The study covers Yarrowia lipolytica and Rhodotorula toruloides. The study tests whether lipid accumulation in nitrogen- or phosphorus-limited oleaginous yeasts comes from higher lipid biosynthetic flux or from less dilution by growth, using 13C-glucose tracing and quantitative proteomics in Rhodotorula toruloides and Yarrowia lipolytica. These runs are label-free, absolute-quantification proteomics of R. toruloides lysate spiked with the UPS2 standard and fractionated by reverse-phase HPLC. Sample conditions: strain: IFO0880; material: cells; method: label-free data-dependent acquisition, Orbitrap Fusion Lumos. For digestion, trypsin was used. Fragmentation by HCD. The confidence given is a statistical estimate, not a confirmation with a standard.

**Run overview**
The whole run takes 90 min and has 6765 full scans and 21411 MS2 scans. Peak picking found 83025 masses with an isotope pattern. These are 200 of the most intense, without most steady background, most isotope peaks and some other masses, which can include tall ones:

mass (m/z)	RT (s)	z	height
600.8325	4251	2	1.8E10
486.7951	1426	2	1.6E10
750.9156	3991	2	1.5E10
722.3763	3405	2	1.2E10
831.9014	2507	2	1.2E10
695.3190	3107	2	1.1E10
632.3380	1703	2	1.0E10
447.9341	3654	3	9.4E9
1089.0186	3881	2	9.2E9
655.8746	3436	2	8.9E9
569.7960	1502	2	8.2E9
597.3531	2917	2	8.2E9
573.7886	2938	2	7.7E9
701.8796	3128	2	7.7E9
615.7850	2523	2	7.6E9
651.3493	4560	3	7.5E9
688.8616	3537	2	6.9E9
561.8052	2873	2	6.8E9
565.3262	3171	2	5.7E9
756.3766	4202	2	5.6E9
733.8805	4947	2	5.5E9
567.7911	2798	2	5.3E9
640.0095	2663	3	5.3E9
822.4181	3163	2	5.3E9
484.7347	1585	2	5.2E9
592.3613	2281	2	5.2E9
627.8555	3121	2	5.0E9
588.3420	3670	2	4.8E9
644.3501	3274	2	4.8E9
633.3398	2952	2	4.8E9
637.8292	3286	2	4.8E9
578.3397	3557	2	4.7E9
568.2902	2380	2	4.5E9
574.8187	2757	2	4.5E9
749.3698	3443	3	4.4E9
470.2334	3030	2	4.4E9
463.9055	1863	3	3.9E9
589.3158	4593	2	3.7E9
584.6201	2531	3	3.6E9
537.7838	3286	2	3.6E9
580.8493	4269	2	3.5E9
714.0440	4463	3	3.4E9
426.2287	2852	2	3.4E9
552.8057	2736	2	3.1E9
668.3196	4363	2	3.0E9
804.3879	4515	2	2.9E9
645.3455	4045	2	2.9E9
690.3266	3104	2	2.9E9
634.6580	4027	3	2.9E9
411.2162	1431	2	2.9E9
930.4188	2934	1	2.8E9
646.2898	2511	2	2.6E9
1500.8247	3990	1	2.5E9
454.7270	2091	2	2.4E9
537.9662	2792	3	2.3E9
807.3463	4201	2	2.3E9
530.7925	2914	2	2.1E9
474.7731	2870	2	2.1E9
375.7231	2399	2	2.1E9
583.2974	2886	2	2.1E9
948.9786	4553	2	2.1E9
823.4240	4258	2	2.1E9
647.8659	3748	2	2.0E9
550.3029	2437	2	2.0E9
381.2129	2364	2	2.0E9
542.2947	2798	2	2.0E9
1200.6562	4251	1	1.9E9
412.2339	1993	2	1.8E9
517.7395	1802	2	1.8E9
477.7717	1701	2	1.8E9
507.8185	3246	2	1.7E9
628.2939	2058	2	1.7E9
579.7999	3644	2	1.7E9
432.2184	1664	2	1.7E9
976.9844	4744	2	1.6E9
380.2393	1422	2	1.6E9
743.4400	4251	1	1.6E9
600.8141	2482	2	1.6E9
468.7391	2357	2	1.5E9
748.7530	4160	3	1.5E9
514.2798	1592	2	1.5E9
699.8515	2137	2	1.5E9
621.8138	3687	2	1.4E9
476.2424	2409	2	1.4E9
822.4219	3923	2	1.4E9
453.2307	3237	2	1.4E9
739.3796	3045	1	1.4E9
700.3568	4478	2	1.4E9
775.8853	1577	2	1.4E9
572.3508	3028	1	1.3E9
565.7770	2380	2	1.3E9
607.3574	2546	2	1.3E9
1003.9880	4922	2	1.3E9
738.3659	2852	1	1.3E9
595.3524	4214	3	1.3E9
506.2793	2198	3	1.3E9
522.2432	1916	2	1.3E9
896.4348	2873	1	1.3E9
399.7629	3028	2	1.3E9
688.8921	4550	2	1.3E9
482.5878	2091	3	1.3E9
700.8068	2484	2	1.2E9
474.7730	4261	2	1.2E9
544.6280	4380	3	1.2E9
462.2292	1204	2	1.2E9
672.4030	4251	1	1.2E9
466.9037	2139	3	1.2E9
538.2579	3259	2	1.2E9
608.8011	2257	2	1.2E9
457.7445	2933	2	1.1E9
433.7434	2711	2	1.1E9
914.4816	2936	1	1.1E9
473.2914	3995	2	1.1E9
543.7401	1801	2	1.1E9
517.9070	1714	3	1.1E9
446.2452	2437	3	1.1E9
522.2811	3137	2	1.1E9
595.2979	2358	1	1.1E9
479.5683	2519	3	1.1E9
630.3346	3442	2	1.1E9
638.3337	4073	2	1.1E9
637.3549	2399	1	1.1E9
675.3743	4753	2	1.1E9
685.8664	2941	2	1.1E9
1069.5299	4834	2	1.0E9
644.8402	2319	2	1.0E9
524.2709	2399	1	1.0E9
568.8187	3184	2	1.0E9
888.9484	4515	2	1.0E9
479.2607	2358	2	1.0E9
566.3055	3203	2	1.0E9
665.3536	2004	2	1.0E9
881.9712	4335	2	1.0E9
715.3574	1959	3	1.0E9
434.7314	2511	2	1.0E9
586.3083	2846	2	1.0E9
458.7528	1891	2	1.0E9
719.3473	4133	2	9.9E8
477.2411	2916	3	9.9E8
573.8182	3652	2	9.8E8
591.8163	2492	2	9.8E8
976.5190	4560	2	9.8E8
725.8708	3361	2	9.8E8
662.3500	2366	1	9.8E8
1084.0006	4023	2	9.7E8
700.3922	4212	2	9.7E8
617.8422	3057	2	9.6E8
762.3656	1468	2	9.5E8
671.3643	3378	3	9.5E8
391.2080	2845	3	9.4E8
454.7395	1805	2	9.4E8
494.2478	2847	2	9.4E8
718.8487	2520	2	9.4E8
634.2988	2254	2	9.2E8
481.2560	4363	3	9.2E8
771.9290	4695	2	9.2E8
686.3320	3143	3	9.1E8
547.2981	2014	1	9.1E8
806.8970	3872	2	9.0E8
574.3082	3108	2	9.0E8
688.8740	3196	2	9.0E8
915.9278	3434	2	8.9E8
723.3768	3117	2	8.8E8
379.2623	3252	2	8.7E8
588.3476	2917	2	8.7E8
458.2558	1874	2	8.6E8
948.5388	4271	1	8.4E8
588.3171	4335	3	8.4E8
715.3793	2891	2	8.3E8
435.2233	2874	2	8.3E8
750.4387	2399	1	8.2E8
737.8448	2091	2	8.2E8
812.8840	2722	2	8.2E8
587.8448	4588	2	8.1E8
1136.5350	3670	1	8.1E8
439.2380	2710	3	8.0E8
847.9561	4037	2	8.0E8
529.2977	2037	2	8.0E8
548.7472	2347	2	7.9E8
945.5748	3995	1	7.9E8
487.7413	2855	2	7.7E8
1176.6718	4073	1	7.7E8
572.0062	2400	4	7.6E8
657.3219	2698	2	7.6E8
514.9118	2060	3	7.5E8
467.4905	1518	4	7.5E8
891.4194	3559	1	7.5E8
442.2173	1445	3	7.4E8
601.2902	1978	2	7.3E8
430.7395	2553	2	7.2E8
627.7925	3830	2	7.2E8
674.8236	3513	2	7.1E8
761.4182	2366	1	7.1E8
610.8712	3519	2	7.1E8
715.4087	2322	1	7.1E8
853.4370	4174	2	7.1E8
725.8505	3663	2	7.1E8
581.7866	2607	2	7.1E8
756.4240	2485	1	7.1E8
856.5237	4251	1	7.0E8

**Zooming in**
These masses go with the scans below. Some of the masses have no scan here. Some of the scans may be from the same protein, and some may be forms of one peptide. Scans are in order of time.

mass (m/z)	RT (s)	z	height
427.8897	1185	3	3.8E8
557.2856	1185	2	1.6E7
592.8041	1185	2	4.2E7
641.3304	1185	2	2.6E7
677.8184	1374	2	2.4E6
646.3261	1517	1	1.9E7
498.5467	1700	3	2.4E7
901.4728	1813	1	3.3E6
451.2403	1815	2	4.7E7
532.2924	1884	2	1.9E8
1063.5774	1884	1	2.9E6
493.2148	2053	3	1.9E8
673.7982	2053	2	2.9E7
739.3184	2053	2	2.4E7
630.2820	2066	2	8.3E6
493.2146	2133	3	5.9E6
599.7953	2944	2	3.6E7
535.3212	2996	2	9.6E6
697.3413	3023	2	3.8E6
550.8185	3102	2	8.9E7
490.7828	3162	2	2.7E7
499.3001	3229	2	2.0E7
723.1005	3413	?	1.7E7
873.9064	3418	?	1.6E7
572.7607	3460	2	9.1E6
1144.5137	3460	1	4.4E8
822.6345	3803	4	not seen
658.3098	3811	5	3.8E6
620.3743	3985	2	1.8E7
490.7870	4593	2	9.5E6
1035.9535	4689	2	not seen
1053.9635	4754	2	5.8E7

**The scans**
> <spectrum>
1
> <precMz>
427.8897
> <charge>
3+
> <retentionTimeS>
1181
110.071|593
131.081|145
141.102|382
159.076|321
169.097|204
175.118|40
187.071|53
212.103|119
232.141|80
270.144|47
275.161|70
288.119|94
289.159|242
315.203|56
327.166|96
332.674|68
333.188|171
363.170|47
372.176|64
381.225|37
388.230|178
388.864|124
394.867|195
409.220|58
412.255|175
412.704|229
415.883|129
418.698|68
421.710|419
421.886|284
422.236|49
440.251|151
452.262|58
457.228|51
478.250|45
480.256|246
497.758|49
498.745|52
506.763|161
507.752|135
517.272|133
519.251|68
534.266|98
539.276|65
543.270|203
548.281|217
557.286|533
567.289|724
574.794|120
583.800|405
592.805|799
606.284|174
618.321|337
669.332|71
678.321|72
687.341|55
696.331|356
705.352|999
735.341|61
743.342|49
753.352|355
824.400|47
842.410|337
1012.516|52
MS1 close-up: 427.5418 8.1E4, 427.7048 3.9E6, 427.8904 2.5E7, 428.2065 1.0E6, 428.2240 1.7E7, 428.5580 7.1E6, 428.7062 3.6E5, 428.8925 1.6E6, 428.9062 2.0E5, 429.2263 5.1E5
What each peak is: y3 388.230, y4 517.272, y5 618.321, y6 705.352, y7 842.410, y7^2+ 421.710, y8^2+ 478.250, y9 1012.516, y9^2+ 506.763, y10^2+ 557.286, y11^2+ 592.805, b2 169.097, b3 270.144, b4 327.166, b5 440.251, b6^2+ 289.159, b7^2+ 332.674, y6-H2O 687.341, y7-H2O 824.400, y7-H2O^2+ 412.704, y9-H2O^2+ 497.758, y10-H2O^2+ 548.281, y11-H2O^2+ 583.800, b5-H2O 422.236, a2 141.102, a5 412.255, p-H2O^3+ 421.886, int. TG-CO 131.081, int. TG 159.076, int. TGLH 409.220, immonium H 110.071
Sequence: PATGLHSTENRV [confident]

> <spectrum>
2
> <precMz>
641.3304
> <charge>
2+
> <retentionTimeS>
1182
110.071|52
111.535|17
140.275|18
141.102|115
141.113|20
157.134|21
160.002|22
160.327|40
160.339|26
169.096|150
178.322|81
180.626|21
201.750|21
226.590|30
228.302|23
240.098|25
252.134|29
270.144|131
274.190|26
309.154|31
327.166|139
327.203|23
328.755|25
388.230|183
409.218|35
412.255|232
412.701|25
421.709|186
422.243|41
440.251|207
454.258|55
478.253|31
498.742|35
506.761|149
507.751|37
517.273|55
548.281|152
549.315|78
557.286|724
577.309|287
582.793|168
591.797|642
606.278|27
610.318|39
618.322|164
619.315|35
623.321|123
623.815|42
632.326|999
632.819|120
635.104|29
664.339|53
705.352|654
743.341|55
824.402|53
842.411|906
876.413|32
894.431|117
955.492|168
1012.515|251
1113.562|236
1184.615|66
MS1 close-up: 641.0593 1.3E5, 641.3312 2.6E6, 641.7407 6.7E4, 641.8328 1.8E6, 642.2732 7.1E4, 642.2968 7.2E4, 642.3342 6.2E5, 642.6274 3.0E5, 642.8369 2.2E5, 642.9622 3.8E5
Same neutral mass as scan 1, at another charge and at about the same time. Shared peaks include that scan's y5, y6, y7, y7^2+, y8^2+, y9, y9^2+ and y10^2+.
What each peak is: y2 274.190, y3 388.230, y4 517.273, y5 618.322, y6 705.352, y7 842.411, y7^2+ 421.709, y8 955.492, y8^2+ 478.253, y9 1012.515, y9^2+ 506.761, y10 1113.562, y10^2+ 557.286, b2 169.096, b3 270.144, b4 327.166, b5 440.251, b6 577.309, b7 664.339, b9 894.431, b11^2+ 582.793, y7-H2O 824.402, y7-H2O^2+ 412.701, y10-H2O^2+ 548.281, b3-H2O 252.134, b4-H2O 309.154, b5-H2O 422.243, b9-H2O 876.413, a2 141.102, a5 412.255, a6 549.315, p-H2O^2+ 632.326, p-NH3^2+ 632.819, int. TGLH 409.218, immonium H 110.071
Sequence: PATGLHSTENRV [confident]

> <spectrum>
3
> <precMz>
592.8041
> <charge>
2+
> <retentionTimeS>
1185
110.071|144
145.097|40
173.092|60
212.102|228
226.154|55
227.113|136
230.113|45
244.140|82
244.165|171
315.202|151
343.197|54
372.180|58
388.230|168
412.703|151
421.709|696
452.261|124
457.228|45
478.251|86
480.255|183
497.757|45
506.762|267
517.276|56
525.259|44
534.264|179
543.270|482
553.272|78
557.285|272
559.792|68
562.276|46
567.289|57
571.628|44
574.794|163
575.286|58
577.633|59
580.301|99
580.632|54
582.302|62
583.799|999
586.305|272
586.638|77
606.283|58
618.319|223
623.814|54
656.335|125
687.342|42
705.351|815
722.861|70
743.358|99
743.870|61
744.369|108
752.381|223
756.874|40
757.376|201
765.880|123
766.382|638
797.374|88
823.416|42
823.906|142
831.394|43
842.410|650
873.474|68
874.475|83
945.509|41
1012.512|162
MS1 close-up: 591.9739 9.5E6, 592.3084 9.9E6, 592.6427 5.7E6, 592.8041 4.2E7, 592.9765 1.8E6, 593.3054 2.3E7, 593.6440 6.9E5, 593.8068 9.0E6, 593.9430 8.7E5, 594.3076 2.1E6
Compared with scan 2, the neutral mass is about 97.05 Da lighter. The two peak together, so the shorter may have broken off the longer in the ion source. Shared peaks include scan 2's y5, y6, y7, y7^2+, y8^2+, y9, y9^2+ and y10^2+. Moved by the same mass: scan 2's b3 to 173.092 (b2 here), b4 to 230.113 (b3 here), b5 to 343.197 (b4 here), b6 to 480.255 (b5 here), b7 to 567.289 (b6 here).
What each peak is: y3 388.230, y4 517.276, y5 618.319, y6 705.351, y7 842.410, y7^2+ 421.709, y8^2+ 478.251, y9 1012.512, y9^2+ 506.762, y10^2+ 557.285, b2 173.092, b3 230.113, b4 343.197, b5 480.255, b6 567.289, b8 797.374, b10^2+ 534.264, y6-H2O 687.342, y7-H2O^2+ 412.703, y9-H2O^2+ 497.757, b3-H2O 212.102, b10-H2O^2+ 525.259, a2 145.097, a4 315.202, a5 452.261, p-H2O^2+ 583.799, immonium H 110.071
Sequence: ATGLHSTENRV [confident]

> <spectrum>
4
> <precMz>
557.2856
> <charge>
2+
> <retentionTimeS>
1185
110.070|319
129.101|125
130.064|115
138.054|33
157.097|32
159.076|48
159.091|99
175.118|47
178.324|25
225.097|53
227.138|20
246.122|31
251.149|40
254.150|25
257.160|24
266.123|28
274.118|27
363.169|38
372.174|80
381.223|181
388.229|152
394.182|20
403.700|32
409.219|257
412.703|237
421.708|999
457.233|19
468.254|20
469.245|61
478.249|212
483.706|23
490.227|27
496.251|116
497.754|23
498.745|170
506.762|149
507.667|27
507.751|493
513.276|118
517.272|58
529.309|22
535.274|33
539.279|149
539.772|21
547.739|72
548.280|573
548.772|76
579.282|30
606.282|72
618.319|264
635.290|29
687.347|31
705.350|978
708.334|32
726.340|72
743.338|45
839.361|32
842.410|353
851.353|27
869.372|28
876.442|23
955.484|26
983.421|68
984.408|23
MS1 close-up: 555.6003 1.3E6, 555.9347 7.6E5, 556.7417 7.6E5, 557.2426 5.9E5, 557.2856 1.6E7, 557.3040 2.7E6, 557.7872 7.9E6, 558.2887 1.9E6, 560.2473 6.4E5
Compared with scan 3, this peptide measures about 71.04 Da lighter. The two peak together, so the shorter may have broken off the longer in the ion source. Shared peaks include that scan's y3, y4, y5, y6, y7, y7^2+, y8^2+ and y9^2+. Shifted by that mass, divided by the ion's charge: scan 3's b3 to 159.076 (b2 here), b5 to 409.219 (b4 here), b6 to 496.251 (b5 here), b8 to 726.340 (b7 here), b10^2+ to 498.745 (b9^2+ here).
What each peak is: y3 388.229, y4 517.272, y5 618.319, y6 705.350, y7 842.410, y7^2+ 421.708, y8^2+ 478.249, y9^2+ 506.762, b2 159.076, b4 409.219, b5 496.251, b7 726.340, b9^2+ 498.745, y2-NH3 257.160, y6-H2O 687.347, y7-H2O^2+ 412.703, y8-H2O^2+ 469.245, y9-H2O^2+ 497.754, b3-H2O 254.150, b6-H2O 579.282, b7-H2O 708.334, b9-NH3^2+ 490.227, a4 381.223, a5 468.254, p-H2O^2+ 548.280, p-NH3^2+ 548.772, int. HS 225.097, int. LH 251.149, immonium H 110.070
Sequence: TGLHSTENRV [confident]

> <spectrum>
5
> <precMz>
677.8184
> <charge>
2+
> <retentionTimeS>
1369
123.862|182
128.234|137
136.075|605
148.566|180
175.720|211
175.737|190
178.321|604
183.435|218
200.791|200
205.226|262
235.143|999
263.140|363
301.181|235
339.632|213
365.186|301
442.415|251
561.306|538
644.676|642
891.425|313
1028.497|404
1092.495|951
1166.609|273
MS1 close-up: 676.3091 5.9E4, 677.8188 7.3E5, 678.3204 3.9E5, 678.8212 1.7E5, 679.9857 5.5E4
What each peak is: y3 365.186, y5 561.306, y8 891.425, y10 1092.495, b2 263.140, y10-CH4SO 1028.497, a2 235.143, immonium Y 136.075
Sequence: VYSNNDTPVAM[Oxidation]K [probable]

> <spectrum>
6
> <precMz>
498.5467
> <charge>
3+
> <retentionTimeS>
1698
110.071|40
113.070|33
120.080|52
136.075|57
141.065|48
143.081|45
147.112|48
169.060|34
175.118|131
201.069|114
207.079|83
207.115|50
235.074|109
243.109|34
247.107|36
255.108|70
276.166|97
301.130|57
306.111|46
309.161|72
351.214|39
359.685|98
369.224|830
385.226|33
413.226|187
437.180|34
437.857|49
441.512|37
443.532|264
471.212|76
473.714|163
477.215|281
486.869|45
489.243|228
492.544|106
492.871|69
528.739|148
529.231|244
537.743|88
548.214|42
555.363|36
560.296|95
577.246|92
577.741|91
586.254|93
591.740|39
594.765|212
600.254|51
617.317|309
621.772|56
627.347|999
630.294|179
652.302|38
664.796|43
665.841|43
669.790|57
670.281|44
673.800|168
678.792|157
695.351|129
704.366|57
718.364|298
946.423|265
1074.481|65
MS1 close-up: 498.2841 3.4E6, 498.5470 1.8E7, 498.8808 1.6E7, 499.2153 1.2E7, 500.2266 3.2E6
What each peak is: y1 175.118, y2 276.166, y3 413.226, y3^2+ 207.115, y4 560.296, y5 617.317, y5^2+ 309.161, y6 718.364, y6^2+ 359.685, y7 946.423, y7^2+ 473.714, y8 1074.481, y8^2+ 537.743, y9^2+ 594.765, y11^2+ 673.800, b2 235.074, b3 306.111, b5 548.214, y8-H2O^2+ 528.739, y8-NH3^2+ 529.231, y9-NH3^2+ 586.254, y10-NH3^2+ 621.772, y11-H2O^2+ 664.796, a2 207.079, p-CH4SO^3+ 477.215, p-H2O^3+ 492.544, p-NH3^3+ 492.871, int. NQ 243.109, immonium H 110.071, immonium F 120.080
Sequence: M[Oxidation]SANQC[Nethylmaleimide]TGFHTR [confident]

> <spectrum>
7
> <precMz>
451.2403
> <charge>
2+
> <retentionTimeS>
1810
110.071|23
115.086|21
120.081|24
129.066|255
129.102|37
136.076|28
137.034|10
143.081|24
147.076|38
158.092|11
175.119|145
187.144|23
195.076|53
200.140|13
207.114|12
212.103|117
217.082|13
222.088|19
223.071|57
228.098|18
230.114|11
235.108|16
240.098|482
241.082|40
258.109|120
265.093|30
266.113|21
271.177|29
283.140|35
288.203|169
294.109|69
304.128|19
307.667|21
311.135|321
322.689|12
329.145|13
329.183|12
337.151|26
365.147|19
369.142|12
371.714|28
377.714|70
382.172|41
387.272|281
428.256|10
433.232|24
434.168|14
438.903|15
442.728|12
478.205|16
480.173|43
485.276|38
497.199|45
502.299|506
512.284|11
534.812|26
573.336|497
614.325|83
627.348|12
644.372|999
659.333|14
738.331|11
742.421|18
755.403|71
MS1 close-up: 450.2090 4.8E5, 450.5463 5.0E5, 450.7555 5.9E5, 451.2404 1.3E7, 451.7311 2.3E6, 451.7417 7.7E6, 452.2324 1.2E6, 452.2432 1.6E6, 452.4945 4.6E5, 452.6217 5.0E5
What each peak is: y1 175.119, y2 288.203, y3 387.272, y4 502.299, y5 573.336, y6 644.372, y6^2+ 322.689, b2 258.109, b3 329.145, y1-NH3 158.092, y2-NH3 271.177, y4-NH3 485.276, y6-NH3 627.348, y7-NH3 755.403, y7-H2O^2+ 377.714, b2-H2O 240.098, b2-NH3 241.082, b3-H2O 311.135, b4-H2O 382.172, b5-H2O 497.199, a2 230.114, p-NH3^2+ 442.728, int. AA-CO 115.086, int. AA 143.081
Sequence: EQAADVLR [confident]

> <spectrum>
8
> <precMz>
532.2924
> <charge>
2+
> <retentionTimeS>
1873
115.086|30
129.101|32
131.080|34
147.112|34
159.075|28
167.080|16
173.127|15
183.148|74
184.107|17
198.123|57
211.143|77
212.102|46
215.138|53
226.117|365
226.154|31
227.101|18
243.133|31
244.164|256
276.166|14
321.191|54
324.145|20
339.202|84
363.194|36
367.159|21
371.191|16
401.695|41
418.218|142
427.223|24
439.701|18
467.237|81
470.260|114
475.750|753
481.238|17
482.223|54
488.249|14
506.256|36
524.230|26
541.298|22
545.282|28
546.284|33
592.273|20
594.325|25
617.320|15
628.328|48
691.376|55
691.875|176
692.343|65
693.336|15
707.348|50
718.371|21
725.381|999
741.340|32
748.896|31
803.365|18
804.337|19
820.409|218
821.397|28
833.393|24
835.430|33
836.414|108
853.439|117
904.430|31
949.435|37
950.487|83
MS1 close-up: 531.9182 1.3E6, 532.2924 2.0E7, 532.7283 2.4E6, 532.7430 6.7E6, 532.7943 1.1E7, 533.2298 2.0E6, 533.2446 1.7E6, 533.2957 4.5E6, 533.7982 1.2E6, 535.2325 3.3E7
What each peak is: y1 147.112, y2 244.164, y4 470.260, y5 541.298, y6 628.328, y7 725.381, y7^2+ 363.194, y8 853.439, y8^2+ 427.223, y9 950.487, y9^2+ 475.750, b2 211.143, b3 339.202, b6 594.325, b7 691.376, y1-H2O 129.101, y2-H2O 226.154, y8-H2O 835.430, y8-NH3 836.414, y8-H2O^2+ 418.218, y9-NH3^2+ 467.237, b3-H2O 321.191, b5-NH3 506.256, a2 183.148, int. SA-CO 131.080, int. SA 159.075, int. PQ-CO 198.123, int. PQ 226.117, int. PE 227.101, int. PQPSA 481.238, int. PSAPE 482.223
Sequence: IPQPSAPEPK [confident]

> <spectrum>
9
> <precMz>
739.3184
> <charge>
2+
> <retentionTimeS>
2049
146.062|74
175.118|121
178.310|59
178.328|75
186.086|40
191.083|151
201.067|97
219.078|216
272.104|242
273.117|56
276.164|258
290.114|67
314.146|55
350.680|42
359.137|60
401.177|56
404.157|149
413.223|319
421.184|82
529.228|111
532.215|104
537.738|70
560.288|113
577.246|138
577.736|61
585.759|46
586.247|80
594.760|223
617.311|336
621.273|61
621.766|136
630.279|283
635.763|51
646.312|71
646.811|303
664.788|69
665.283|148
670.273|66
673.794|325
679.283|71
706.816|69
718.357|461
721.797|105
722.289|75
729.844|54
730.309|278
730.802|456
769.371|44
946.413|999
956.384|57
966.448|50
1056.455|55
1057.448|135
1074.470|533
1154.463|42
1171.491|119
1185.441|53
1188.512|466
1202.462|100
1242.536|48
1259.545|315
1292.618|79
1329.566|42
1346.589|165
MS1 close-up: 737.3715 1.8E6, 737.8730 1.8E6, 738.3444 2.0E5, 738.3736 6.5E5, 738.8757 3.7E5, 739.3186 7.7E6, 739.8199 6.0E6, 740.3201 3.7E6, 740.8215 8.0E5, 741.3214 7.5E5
Compared with scan 6, this peptide measures about 16.00 Da lighter. The peaks in common include scan 6's y4, y5, y6, y7, y8, y8^2+, y9^2+ and y11^2+. Moved by the same mass: scan 6's b2 to 219.078, b3 to 290.114, b5 to 532.215.
What each peak is: y1 175.118, y2 276.164, y3 413.223, y4 560.288, y5 617.311, y6 718.357, y7 946.413, y8 1074.470, y8^2+ 537.738, y9 1188.512, y9^2+ 594.760, y10 1259.545, y10^2+ 630.279, y11 1346.589, y11^2+ 673.794, b2 219.078, b3 290.114, b4 404.157, b5 532.215, b10 1202.462, y6-H2O^2+ 350.680, y8-H2O 1056.455, y8-NH3 1057.448, y8-NH3^2+ 529.228, y9-NH3 1171.491, y9-H2O^2+ 585.759, y9-NH3^2+ 586.247, y10-H2O^2+ 621.273, y10-NH3^2+ 621.766, y11-NH3 1329.566, y11-H2O^2+ 664.788, y11-NH3^2+ 665.283, b2-H2O 201.067, b3-H2O 272.104, b10-NH3 1185.441, a2 191.083, p-H2O^2+ 730.309, p-NH3^2+ 730.802, int. AN 186.086, int. SAN 273.117, int. ANQ 314.146, int. SANQ 401.177
Sequence: MSANQC[Nethylmaleimide]TGFHTR [confident]

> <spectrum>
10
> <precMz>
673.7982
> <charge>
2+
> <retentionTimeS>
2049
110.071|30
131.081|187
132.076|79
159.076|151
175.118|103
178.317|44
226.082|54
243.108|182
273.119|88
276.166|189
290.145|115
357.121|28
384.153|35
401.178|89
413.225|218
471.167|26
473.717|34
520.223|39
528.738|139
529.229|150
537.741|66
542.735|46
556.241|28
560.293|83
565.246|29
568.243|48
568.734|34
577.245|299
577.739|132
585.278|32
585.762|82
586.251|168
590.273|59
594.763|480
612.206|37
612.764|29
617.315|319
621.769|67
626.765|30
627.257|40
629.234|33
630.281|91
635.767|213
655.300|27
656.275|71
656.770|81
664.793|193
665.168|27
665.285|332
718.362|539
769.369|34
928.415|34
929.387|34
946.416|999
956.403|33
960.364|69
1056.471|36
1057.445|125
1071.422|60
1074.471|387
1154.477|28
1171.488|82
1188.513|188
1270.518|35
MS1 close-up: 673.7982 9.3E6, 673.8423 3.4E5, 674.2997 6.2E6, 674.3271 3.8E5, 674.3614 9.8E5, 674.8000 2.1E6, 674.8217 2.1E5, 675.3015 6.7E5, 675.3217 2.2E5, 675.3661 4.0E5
Against scan 9, this peptide measures about 131.04 Da lighter. The two peak together, so the shorter may have broken off the longer in the ion source. Recurring here: scan 9's y5, y6, y7, y8, y8^2+, y9, y9^2+ and y10^2+. Moved by the same mass: that scan's b3 to 159.076 (b2 here), b4 to 273.119 (b3 here), b5 to 401.178 (b4 here), b10 to 1071.422 (b9 here).
What each peak is: y1 175.118, y2 276.166, y3 413.225, y4 560.293, y5 617.315, y6 718.362, y7 946.416, y7^2+ 473.717, y8 1074.471, y8^2+ 537.741, y9 1188.513, y9^2+ 594.763, y10^2+ 630.281, b2 159.076, b3 273.119, b4 401.178, b5 629.234, b9 1071.422, y7-H2O 928.415, y7-NH3 929.387, y8-H2O 1056.471, y8-NH3 1057.445, y8-H2O^2+ 528.738, y8-NH3^2+ 529.229, y9-NH3 1171.488, y9-H2O^2+ 585.762, y9-NH3^2+ 586.251, y10-NH3^2+ 621.769, b4-NH3 384.153, b5-NH3 612.206, b10-H2O 1154.477, b10-H2O^2+ 577.739, a2 131.081, p-H2O^2+ 664.793, p-NH3^2+ 665.285, int. NQ 243.108, int. QC[Nethylmaleimide] 357.121, int. NQC[Nethylmaleimide] 471.167, immonium H 110.071
Sequence: SANQC[Nethylmaleimide]TGFHTR [confident]

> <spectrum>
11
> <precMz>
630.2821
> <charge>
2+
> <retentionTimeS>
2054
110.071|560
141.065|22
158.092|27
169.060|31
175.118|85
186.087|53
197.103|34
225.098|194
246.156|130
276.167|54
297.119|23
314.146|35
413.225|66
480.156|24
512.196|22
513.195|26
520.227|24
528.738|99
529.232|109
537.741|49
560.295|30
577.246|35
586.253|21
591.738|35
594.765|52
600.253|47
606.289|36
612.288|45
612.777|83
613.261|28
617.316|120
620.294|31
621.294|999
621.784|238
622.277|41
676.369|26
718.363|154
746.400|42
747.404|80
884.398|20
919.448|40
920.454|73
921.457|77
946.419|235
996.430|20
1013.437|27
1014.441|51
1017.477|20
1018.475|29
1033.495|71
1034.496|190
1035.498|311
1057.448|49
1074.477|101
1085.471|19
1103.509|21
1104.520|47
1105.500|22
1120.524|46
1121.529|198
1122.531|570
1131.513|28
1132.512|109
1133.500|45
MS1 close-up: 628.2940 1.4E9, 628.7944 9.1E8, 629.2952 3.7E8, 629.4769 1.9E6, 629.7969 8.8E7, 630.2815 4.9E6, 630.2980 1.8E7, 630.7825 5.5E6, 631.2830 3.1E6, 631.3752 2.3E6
Against scan 10, this peptide measures about 87.03 Da lighter. The peaks in common include scan 10's y3, y4, y5, y6, y7, y8, y8^2+ and y9^2+. Shifted by that mass: scan 10's b3 to 186.087 (b2 here), b4 to 314.146 (b3 here).
What each peak is: y1 175.118, y2 276.167, y3 413.225, y4 560.295, y5 617.316, y6 718.363, y7 946.419, y8 1074.477, y8^2+ 537.741, y9^2+ 594.765, b2 186.087, b3 314.146, y8-NH3 1057.448, y8-H2O^2+ 528.738, y8-NH3^2+ 529.232, y9-NH3^2+ 586.253, b2-NH3 169.060, b3-NH3 297.119, a2 158.092, immonium H 110.071
Sequence: ANQC[Nethylmaleimide]TGFHTR [confident]

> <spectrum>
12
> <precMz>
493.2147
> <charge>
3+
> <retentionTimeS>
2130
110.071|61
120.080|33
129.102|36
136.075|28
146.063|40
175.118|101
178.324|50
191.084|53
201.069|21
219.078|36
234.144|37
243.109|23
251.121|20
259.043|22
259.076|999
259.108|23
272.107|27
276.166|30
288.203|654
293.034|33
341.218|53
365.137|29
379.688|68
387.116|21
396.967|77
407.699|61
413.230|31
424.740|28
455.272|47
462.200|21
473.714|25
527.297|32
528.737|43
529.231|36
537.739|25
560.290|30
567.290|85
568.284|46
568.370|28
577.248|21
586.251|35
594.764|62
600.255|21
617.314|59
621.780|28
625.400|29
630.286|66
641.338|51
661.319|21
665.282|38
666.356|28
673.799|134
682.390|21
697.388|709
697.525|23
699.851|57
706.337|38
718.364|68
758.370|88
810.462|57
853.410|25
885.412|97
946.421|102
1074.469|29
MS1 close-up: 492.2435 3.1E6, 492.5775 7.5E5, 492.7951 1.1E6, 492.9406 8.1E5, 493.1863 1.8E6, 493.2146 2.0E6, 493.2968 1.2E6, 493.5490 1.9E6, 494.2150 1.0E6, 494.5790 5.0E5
Same neutral mass as scan 9, in a different charge state. Recurring here: scan 9's y5, y6, y7, y8, y8^2+, y9^2+, y10^2+ and y11^2+.
What each peak is: y1 175.118, y2 276.166, y3 413.230, y4 560.290, y5 617.314, y6 718.364, y7 946.421, y7^2+ 473.714, y8 1074.469, y8^2+ 537.739, y9^2+ 594.764, y10^2+ 630.286, y11^2+ 673.799, b2 219.078, y8-H2O^2+ 528.737, y8-NH3^2+ 529.231, y9-NH3^2+ 586.251, y11-NH3^2+ 665.282, b2-H2O 201.069, b3-H2O 272.107, a2 191.084, immonium H 110.071, immonium F 120.080
Sequence: MSANQC[Nethylmaleimide]TGFHTR [confident]

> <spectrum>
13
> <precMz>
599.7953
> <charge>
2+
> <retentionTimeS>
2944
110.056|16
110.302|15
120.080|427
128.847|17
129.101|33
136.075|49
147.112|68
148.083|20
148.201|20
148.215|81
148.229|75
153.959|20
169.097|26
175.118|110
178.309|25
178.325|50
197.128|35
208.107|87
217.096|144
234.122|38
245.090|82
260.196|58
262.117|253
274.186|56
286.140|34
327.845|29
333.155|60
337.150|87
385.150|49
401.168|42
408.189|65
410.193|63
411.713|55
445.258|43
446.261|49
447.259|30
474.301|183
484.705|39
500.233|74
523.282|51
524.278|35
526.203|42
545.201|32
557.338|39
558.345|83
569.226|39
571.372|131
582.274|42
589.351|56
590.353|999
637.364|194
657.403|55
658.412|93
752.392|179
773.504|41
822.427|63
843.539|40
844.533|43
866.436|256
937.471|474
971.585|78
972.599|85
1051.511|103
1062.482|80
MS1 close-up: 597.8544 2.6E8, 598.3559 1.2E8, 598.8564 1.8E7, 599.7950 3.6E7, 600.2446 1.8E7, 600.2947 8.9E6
What each peak is: y1 175.118, y2 274.186, y4 474.301, y5 637.364, y6 752.392, y7 866.436, y8 937.471, y9 1051.511, b2 262.117, b3 333.155, b2-NH3 245.090, b5-NH3 545.201, a2 234.122, immonium F 120.080, immonium Y 136.075
Sequence: FNANDYSIVR [confident]

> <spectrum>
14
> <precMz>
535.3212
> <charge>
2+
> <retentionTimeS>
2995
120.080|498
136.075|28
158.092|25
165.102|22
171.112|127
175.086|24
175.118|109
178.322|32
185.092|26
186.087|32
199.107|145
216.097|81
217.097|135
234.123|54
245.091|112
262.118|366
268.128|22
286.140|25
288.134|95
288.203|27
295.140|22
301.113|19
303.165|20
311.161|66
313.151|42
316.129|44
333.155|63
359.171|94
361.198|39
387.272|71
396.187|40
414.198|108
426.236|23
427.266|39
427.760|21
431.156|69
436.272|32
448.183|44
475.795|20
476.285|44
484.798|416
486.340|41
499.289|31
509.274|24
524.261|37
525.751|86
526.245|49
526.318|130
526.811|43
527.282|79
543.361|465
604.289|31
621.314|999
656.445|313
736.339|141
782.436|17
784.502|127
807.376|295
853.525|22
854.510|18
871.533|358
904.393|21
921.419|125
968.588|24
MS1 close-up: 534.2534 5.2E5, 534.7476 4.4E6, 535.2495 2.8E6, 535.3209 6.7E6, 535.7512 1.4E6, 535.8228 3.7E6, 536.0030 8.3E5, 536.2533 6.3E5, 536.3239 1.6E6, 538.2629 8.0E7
What each peak is: y1 175.118, y2 288.203, y3 387.272, y4 486.340, y5 543.361, y6 656.445, y7 784.502, y8 871.533, y8^2+ 436.272, y9 968.588, y9^2+ 484.798, b2 199.107, b3 286.140, b4 414.198, b5 527.282, b8 782.436, y1-NH3 158.092, y8-H2O 853.525, y8-NH3 854.510, y8-H2O^2+ 427.266, y8-NH3^2+ 427.760, y9-H2O^2+ 475.795, y9-NH3^2+ 476.285, b3-H2O 268.128, b4-H2O 396.187, b5-H2O 509.274, a2 171.112, a5 499.289, p-H2O^2+ 526.318, p-NH3^2+ 526.811, int. PS 185.092, int. SQ 216.097, int. PSQ-H2O 295.140, int. PSQ 313.151, int. PSQI 426.236
Sequence: TPSQIGVVLR [confident]

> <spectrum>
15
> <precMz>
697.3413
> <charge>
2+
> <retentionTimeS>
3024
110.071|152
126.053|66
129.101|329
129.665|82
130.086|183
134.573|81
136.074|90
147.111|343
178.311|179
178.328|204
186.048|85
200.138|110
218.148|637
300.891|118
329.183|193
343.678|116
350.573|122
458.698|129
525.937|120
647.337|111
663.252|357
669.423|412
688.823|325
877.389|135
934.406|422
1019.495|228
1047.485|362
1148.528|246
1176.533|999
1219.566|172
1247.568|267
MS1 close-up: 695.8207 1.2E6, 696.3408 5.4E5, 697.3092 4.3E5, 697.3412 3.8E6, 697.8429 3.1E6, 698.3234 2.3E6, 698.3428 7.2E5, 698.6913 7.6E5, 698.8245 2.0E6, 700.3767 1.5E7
What each peak is: y1 147.111, y2 218.148, b4 663.252, b6 877.389, b7 934.406, b8 1047.485, b9 1176.533, b10 1247.568, y1-H2O 129.101, y1-NH3 130.086, y2-H2O 200.138, y3-H2O 329.183, y10-H2O 1219.566, b7-H2O^2+ 458.698, a8 1019.495, a9 1148.528, p-NH3^2+ 688.823, immonium Y 136.074
Sequence: RYC[Nethylmaleimide]DITGLEAK [probable]

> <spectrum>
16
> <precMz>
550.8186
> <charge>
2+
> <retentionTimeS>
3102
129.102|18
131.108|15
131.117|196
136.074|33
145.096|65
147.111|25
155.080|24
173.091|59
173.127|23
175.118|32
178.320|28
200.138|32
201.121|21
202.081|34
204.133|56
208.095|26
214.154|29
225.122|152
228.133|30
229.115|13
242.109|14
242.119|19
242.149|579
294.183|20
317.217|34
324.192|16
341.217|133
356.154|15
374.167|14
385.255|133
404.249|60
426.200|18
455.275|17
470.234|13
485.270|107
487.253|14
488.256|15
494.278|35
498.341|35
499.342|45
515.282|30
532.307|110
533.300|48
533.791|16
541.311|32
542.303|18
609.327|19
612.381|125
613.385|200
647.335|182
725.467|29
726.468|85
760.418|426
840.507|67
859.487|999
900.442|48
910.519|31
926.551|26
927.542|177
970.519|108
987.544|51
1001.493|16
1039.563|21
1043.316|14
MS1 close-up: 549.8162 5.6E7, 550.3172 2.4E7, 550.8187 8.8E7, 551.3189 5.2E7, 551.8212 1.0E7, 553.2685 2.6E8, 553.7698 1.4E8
What each peak is: y1 147.111, y2 204.133, y3 317.217, y4 404.249, y5 532.307, y6 647.335, y7 760.418, y8 859.487, y9 987.544, y9^2+ 494.278, b2 242.149, b3 341.217, y1-H2O 129.102, y5-NH3 515.282, y9-NH3 970.519, y9-H2O^2+ 485.270, b2-NH3 225.122, b3-NH3 324.192, a2 214.154, p-NH3^2+ 542.303, int. SL-CO 173.127, int. QV-CO 200.138, int. SL 201.121, int. QV 228.133
Sequence: LQVLDQSLGK [confident]
Another precursor seems to contribute: ATSNINLPIR, 2+, precursor 549.82. Ions: b2 173.091, y1 175.118, b4 374.167, y3 385.255, b5 487.253, y4 498.341, y5 612.381, y6 725.467

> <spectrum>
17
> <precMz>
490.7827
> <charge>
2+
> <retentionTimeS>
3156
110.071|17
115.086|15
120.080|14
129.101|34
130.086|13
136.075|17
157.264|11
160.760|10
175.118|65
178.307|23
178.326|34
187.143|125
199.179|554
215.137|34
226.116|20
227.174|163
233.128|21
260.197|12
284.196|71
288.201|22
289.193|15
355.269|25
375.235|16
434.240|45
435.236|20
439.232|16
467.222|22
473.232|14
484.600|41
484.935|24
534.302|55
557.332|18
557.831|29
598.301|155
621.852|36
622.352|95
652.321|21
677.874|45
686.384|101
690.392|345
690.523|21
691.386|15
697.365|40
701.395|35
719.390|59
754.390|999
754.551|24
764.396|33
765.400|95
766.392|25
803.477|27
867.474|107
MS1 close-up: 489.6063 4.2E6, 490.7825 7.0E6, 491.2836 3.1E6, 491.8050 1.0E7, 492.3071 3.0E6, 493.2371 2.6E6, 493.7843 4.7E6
What each peak is: y1 175.118, y2 288.201, y3 435.236, y4 598.301, y5 697.365, y6 754.390, y7 867.474, y7^2+ 434.240, b2 227.174, b3 284.196, y4-CH4SO 534.302, y6-CH4SO 690.392, y7-CH4SO 803.477, a2 199.179, immonium Y 136.075
Sequence: IIGVYM[Oxidation]IR [confident]

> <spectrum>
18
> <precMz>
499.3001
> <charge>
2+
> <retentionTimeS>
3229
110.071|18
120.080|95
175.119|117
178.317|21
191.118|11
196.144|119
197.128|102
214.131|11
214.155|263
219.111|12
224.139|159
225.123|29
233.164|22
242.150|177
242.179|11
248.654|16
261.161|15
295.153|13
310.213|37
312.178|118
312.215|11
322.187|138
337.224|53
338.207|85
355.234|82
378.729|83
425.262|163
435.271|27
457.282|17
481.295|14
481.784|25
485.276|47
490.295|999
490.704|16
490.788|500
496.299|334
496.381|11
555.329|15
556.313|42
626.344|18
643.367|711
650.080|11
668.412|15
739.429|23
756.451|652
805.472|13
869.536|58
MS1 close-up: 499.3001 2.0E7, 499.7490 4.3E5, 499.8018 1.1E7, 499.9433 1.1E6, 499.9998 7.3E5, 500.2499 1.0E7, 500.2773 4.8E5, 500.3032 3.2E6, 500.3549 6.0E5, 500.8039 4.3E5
What each peak is: y1 175.119, y2 312.178, y3 425.262, y4 496.299, y4^2+ 248.654, y5 643.367, y5^2+ 322.187, y6 756.451, y6^2+ 378.729, y7 869.536, y7^2+ 435.271, b2 242.150, b3 355.234, y2-NH3 295.153, y5-NH3 626.344, y6-NH3 739.429, b2-H2O 224.139, b2-NH3 225.123, b3-H2O 337.224, b3-NH3 338.207, b4-NH3 485.276, b5-H2O 555.329, b5-NH3 556.313, b6-H2O 668.412, b7-H2O 805.472, a2 214.155, p-H2O^2+ 490.295, p-NH3^2+ 490.788, int. FA-CO 191.118, int. FA 219.111, int. IF-CO 233.164, int. IF 261.161, immonium H 110.071, immonium F 120.080
Sequence: QLIFALHR [confident]

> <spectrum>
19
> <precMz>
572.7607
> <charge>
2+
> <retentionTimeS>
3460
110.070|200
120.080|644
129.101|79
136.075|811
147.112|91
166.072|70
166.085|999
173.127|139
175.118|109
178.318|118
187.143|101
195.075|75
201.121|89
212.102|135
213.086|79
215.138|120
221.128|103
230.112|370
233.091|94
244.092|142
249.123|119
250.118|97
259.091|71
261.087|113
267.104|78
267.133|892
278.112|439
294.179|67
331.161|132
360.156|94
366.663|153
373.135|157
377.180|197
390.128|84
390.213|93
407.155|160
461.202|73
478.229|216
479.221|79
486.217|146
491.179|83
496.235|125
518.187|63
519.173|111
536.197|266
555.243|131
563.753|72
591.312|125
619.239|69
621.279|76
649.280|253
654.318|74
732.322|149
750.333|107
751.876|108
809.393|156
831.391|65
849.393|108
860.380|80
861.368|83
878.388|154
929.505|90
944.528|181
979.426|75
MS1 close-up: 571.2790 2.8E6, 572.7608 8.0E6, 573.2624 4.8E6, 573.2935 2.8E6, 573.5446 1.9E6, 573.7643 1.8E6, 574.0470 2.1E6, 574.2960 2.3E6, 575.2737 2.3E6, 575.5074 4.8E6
What each peak is: y1 166.085, y2 267.133, y4 496.235, b2 278.112, b3 407.155, b4 536.197, b5 649.280, b6 750.333, b7 878.388, b8 979.426, y2-H2O 249.123, y3-H2O 377.180, y4-H2O 478.229, y5-H2O 591.312, y7-H2O 849.393, b2-NH3 261.087, b3-NH3 390.128, b4-H2O 518.187, b4-NH3 519.173, b6-H2O 732.322, b7-H2O 860.380, b7-NH3 861.368, a2 250.118, p-H2O^2+ 563.753, int. LT-CO 187.143, int. TQ-H2O 212.102, int. LT 215.138, int. TQ 230.112, int. NE 244.092, int. EE 259.091, int. TQT 331.161, int. NEE 373.135, int. NEEL 486.217, immonium F 120.080, immonium Y 136.075
Sequence: YNEELTQTF [confident]

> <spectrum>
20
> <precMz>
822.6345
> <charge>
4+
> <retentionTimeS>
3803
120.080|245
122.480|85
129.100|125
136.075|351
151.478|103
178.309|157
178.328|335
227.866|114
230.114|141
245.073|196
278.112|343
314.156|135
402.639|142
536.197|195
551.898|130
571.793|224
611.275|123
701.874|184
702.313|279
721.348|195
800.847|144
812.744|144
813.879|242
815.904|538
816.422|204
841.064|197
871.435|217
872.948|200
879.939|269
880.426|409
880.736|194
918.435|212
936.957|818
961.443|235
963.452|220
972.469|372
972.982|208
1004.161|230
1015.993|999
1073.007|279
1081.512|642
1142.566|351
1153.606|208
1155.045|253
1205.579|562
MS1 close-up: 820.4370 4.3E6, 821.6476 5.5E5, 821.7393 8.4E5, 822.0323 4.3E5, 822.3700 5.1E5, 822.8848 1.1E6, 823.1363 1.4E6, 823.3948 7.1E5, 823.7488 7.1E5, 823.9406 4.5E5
What each peak is: y12^2+ 701.874, y13^2+ 815.904, y14^2+ 879.939, y15^2+ 936.957, y16^2+ 972.469, y17^2+ 1015.993, y18^2+ 1081.512, y18^3+ 721.348, y19^2+ 1155.045, y20^2+ 1205.579, y22^3+ 880.426, b2 278.112, b4 536.197, y14-NH3^2+ 871.435, y18-NH3^2+ 1073.007, b8-H2O 961.443, int. TQ 230.114, immonium F 120.080, immonium Y 136.075
Sequence: YNEELTQTFMSANQC[Nethylmaleimide]TGFHTRLEASRK [probable]

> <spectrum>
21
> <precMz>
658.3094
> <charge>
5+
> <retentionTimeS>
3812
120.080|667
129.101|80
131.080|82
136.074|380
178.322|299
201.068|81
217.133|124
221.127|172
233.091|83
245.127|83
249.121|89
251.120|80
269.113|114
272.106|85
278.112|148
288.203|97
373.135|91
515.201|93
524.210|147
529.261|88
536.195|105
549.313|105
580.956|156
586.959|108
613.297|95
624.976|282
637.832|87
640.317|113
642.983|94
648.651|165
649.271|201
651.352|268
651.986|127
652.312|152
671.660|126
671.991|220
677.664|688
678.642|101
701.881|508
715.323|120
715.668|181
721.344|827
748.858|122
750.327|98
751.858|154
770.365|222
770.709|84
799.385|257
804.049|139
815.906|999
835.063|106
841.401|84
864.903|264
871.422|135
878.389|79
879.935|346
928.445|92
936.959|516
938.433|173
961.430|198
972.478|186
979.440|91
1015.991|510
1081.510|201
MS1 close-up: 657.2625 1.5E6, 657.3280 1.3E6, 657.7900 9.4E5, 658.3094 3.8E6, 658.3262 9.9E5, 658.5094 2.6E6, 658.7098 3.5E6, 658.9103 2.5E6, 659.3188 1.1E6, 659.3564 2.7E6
The same neutral mass as scan 20, at another charge and at about the same time. Recurring here: scan 20's y12^2+, y13^2+, y14^2+, y15^2+, y16^2+, y17^2+, y18^2+ and y18^3+.
What each peak is: y9^2+ 549.313, y11^2+ 651.352, y12^2+ 701.881, y13^2+ 815.906, y14^2+ 879.935, y14^3+ 586.959, y15^2+ 936.959, y15^3+ 624.976, y16^2+ 972.478, y16^3+ 648.651, y17^2+ 1015.991, y17^3+ 677.664, y18^2+ 1081.510, y18^3+ 721.344, y19^3+ 770.365, y20^3+ 804.049, b2 278.112, b4 536.195, b6 750.327, b7 878.389, b8 979.440, y1-H2O 129.101, y14-NH3^2+ 871.422, y15-NH3^2+ 928.445, b8-H2O 961.430, int. TF-CO 221.127, int. TF 249.121, int. NEE 373.135, immonium F 120.080, immonium Y 136.074
Sequence: YNEELTQTFMSANQC[Nethylmaleimide]TGFHTRLEASRK [confident]

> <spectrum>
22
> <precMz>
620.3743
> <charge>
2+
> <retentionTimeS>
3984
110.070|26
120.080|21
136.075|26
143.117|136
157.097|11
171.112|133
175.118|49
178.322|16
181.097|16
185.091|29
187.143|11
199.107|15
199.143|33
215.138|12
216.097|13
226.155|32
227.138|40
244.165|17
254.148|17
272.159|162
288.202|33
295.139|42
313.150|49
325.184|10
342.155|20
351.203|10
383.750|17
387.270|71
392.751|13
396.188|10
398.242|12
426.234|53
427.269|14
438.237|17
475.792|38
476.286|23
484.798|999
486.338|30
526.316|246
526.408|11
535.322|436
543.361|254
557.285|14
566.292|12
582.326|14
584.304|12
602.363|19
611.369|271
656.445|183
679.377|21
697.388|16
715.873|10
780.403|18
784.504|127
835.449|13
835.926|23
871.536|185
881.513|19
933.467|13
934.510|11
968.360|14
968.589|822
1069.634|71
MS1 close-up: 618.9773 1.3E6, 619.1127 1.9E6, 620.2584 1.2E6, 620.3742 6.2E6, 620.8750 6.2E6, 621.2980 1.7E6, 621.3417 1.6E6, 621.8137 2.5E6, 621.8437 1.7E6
Against scan 14, this peptide measures about 170.11 Da heavier. Shared peaks include scan 14's y3, y4, y5, y6, y7, y8, y9 and y9^2+. Moved by the same mass: scan 14's b4 to 584.304 (b6 here), b5 to 697.388 (b7 here).
What each peak is: y1 175.118, y2 288.202, y3 387.270, y4 486.338, y5 543.361, y6 656.445, y7 784.504, y7^2+ 392.751, y8 871.536, y9 968.589, y9^2+ 484.798, y10 1069.634, y10^2+ 535.322, b2 171.112, b3 272.159, b6 584.304, b7 697.388, y8-H2O^2+ 427.269, y9-H2O^2+ 475.792, y9-NH3^2+ 476.286, y10-H2O^2+ 526.316, b3-H2O 254.148, b4-H2O 351.203, b5-H2O 438.237, b6-H2O 566.292, b7-H2O 679.377, a2 143.117, a3 244.165, p-H2O^2+ 611.369, int. GV 157.097, int. TP-H2O 181.097, int. PS 185.091, int. LT-CO 187.143, int. TP 199.107, int. VV 199.143, int. LT 215.138, int. SQ 216.097, int. PSQ-H2O 295.139, int. PSQ 313.150, int. QIGV 398.242, int. PSQI 426.234, int. PSQIGV 582.326
Sequence: GLTPSQIGVVLR [confident]

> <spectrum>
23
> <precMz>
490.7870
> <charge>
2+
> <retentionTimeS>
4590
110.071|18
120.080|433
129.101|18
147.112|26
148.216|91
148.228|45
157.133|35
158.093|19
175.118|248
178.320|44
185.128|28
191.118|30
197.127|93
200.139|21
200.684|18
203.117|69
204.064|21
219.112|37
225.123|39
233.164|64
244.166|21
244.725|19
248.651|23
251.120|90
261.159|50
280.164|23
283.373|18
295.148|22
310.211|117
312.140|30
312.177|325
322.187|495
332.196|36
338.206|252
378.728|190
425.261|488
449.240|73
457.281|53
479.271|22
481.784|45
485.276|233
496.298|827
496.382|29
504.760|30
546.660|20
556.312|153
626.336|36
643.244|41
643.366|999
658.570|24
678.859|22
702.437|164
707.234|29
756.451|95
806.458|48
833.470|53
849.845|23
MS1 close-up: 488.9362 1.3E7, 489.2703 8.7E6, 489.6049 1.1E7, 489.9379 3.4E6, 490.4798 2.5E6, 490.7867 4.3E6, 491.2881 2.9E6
Relative to scan 18, this peptide measures about 17.03 Da lighter. Recurring here: that scan's y2, y3, y4, y4^2+, y5, y5^2+, y6 and y6^2+. Moved by the same mass: scan 18's b2 to 225.123, b3 to 338.206.
What each peak is: y1 175.118, y2 312.177, y3 425.261, y4 496.298, y4^2+ 248.651, y5 643.366, y5^2+ 322.187, y6 756.451, y6^2+ 378.728, b2 225.123, b3 338.206, b4 485.276, b5 556.312, b7 806.458, y1-NH3 158.093, y2-NH3 295.148, y4-NH3 479.271, y5-NH3 626.336, a2 197.127, a3 310.211, a4 457.281, p-H2O^2+ 481.784, int. AL-CO 157.133, int. AL 185.128, int. FA-CO 191.118, int. FA 219.112, int. IF-CO 233.164, int. IF 261.159, int. IFA 332.196, immonium H 110.071, immonium F 120.080
Sequence: [Gln->pyro-Glu]-QLIFALHR [confident]

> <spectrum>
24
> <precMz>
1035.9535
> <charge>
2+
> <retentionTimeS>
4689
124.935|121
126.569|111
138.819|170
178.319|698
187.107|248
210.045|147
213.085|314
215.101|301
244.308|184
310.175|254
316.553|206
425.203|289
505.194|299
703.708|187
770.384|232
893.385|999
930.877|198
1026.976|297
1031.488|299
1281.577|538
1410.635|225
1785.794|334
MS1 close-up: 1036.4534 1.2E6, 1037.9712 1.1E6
What each peak is: y2 310.175, y3 425.203, y6 770.384, y8 1031.488, y10 1281.577, y11 1410.635, y14 1785.794, y14^2+ 893.385, b2 215.101, a2 187.107, int. PD 213.085, int. PDYE 505.194
Sequence: DVAPDYESYNFTMLDYK [confident]

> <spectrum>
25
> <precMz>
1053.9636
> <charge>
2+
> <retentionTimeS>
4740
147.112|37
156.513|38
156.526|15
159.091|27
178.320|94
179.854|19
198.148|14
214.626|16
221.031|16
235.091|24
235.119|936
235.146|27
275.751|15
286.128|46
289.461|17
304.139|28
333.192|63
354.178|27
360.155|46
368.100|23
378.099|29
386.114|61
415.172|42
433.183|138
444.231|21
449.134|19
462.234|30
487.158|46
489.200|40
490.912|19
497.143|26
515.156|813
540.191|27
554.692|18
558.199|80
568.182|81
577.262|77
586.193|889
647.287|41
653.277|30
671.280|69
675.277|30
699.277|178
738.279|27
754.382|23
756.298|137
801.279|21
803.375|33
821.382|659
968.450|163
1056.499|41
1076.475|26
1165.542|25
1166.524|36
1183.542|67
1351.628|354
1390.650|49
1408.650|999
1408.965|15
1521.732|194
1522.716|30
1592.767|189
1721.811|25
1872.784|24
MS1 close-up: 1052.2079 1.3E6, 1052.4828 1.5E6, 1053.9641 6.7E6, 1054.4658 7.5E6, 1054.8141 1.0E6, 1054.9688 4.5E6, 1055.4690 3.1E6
What each peak is: y1 147.112, y2 333.192, y3 462.234, y4 577.262, y6 821.382, y7 968.450, y9 1183.542, y11 1351.628, y12 1408.650, y13 1521.732, y14 1592.767, y15 1721.811, b2 235.119, b3 386.114, b4 515.156, b5 586.193, b6 699.277, b7 756.298, y6-H2O 803.375, y9-H2O 1165.542, y9-NH3 1166.524, y12-H2O 1390.650, b3-H2O 368.100, b4-H2O 497.143, b5-H2O 568.182, b7-H2O 738.279, a4 487.158, a5 558.199, a6 671.280, int. GPAQ 354.178, int. PFD 360.155, int. PC[Trioxidation]E 378.099, int. PC[Trioxidation]EA 449.134, int. PFDE 489.200, int. PFDEW 675.277, immonium W 159.091
Sequence: HPC[Trioxidation]EALGPAQSFPFDEWK [probable]

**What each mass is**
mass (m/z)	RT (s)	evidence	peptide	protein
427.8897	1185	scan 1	PATGLHSTENRV	Uncharacterized protein (A0A0K3CG64)
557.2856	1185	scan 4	TGLHSTENRV	Uncharacterized protein (A0A0K3CG64)
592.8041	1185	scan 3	ATGLHSTENRV	Uncharacterized protein (A0A0K3CG64)
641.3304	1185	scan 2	PATGLHSTENRV	Uncharacterized protein (A0A0K3CG64)
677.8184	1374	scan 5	VYSNNDTPVAM[Oxidation]K	Elongation factor 1-gamma 1 (A0A0K3CL51)
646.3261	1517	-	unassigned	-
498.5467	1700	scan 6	M[Oxidation]SANQC[Nethylmaleimide]TGFHTR	Elongation factor 1-gamma 1 (A0A0K3CL51)
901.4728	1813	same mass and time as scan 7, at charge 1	EQAADVLR	Elongation factor 1-gamma 1 (A0A0K3CL51)
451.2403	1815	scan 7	EQAADVLR	Elongation factor 1-gamma 1 (A0A0K3CL51)
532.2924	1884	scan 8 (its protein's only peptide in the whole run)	IPQPSAPEPK	cysteine--tRNA ligase (A0A0K3CMW0) (rests on one peptide)
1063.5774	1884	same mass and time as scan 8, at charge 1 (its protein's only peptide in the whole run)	IPQPSAPEPK	cysteine--tRNA ligase (A0A0K3CMW0) (rests on one peptide)
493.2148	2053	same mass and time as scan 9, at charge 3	MSANQC[Nethylmaleimide]TGFHTR	Elongation factor 1-gamma 1 (A0A0K3CL51)
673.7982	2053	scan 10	SANQC[Nethylmaleimide]TGFHTR	Elongation factor 1-gamma 1 (A0A0K3CL51)
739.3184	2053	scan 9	MSANQC[Nethylmaleimide]TGFHTR	Elongation factor 1-gamma 1 (A0A0K3CL51)
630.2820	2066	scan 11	ANQC[Nethylmaleimide]TGFHTR	Elongation factor 1-gamma 1 (A0A0K3CL51)
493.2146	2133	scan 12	MSANQC[Nethylmaleimide]TGFHTR	Elongation factor 1-gamma 1 (A0A0K3CL51)
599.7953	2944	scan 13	FNANDYSIVR	Elongation factor 1-gamma 1 (A0A0K3CL51)
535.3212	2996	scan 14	TPSQIGVVLR	40S ribosomal protein S13, variant (A0A061BLG3)
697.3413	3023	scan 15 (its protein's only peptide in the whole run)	RYC[Nethylmaleimide]DITGLEAK	Nucleus protein (A0A511K9Z3) (rests on one peptide)
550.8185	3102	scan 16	LQVLDQSLGK	RHTO0S02e10022g1_1 (A0A061AQP9)
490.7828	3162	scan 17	IIGVYM[Oxidation]IR	Elongation factor 1-gamma 1 (A0A0K3CL51)
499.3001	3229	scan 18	QLIFALHR	RHTO0S02e10022g1_1 (A0A061AQP9)
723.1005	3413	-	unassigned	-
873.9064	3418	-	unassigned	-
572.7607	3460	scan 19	YNEELTQTF	Elongation factor 1-gamma 1 (A0A0K3CL51)
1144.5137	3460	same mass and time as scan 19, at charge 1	YNEELTQTF	Elongation factor 1-gamma 1 (A0A0K3CL51)
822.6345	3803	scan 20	YNEELTQTFMSANQC[Nethylmaleimide]TGFHTRLEASRK	Elongation factor 1-gamma 1 (A0A0K3CL51)
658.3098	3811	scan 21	YNEELTQTFMSANQC[Nethylmaleimide]TGFHTRLEASRK	Elongation factor 1-gamma 1 (A0A0K3CL51)
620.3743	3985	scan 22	GLTPSQIGVVLR	40S ribosomal protein S13, variant (A0A061BLG3)
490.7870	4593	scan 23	[Gln->pyro-Glu]-QLIFALHR	RHTO0S02e10022g1_1 (A0A061AQP9)
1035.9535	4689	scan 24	DVAPDYESYNFTMLDYK	Elongation factor 1-gamma 1 (A0A0K3CL51)
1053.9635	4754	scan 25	HPC[Trioxidation]EALGPAQSFPFDEWK	Elongation factor 1-gamma 1 (A0A0K3CL51)

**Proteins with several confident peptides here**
- Scans 1, 2, 3 and 4: 3 peptides of Uncharacterized protein (FGENESH: predicted gene_3.498, A0A0K3CG64). These scans cover residues 218-229 of its 229 residues.
- Scans 5, 6, 7, 9, 10, 11, 12, 13, 17, 19, 20, 21, 24 and 25: 11 peptides of Elongation factor 1-gamma 1 (FGENESH: predicted gene_11.40, A0A0K3CL51). These scans cover residues 88-95, 255-272, 274-285, 291-300, 305-331, 348-355 and 364-380 of its 408 residues.
- Scans 14 and 22: 2 peptides of 40S ribosomal protein S13, variant (AAT19DRAFT_11141, A0A061BLG3). These scans cover residues 44-55 of its 151 residues.
- Scans 16, 18 and 23: 2 peptides of RHTO0S02e10022g1_1 (RHTO0S_02e10022g, A0A061AQP9). These scans cover residues 50-57 and 245-254 of its 300 residues.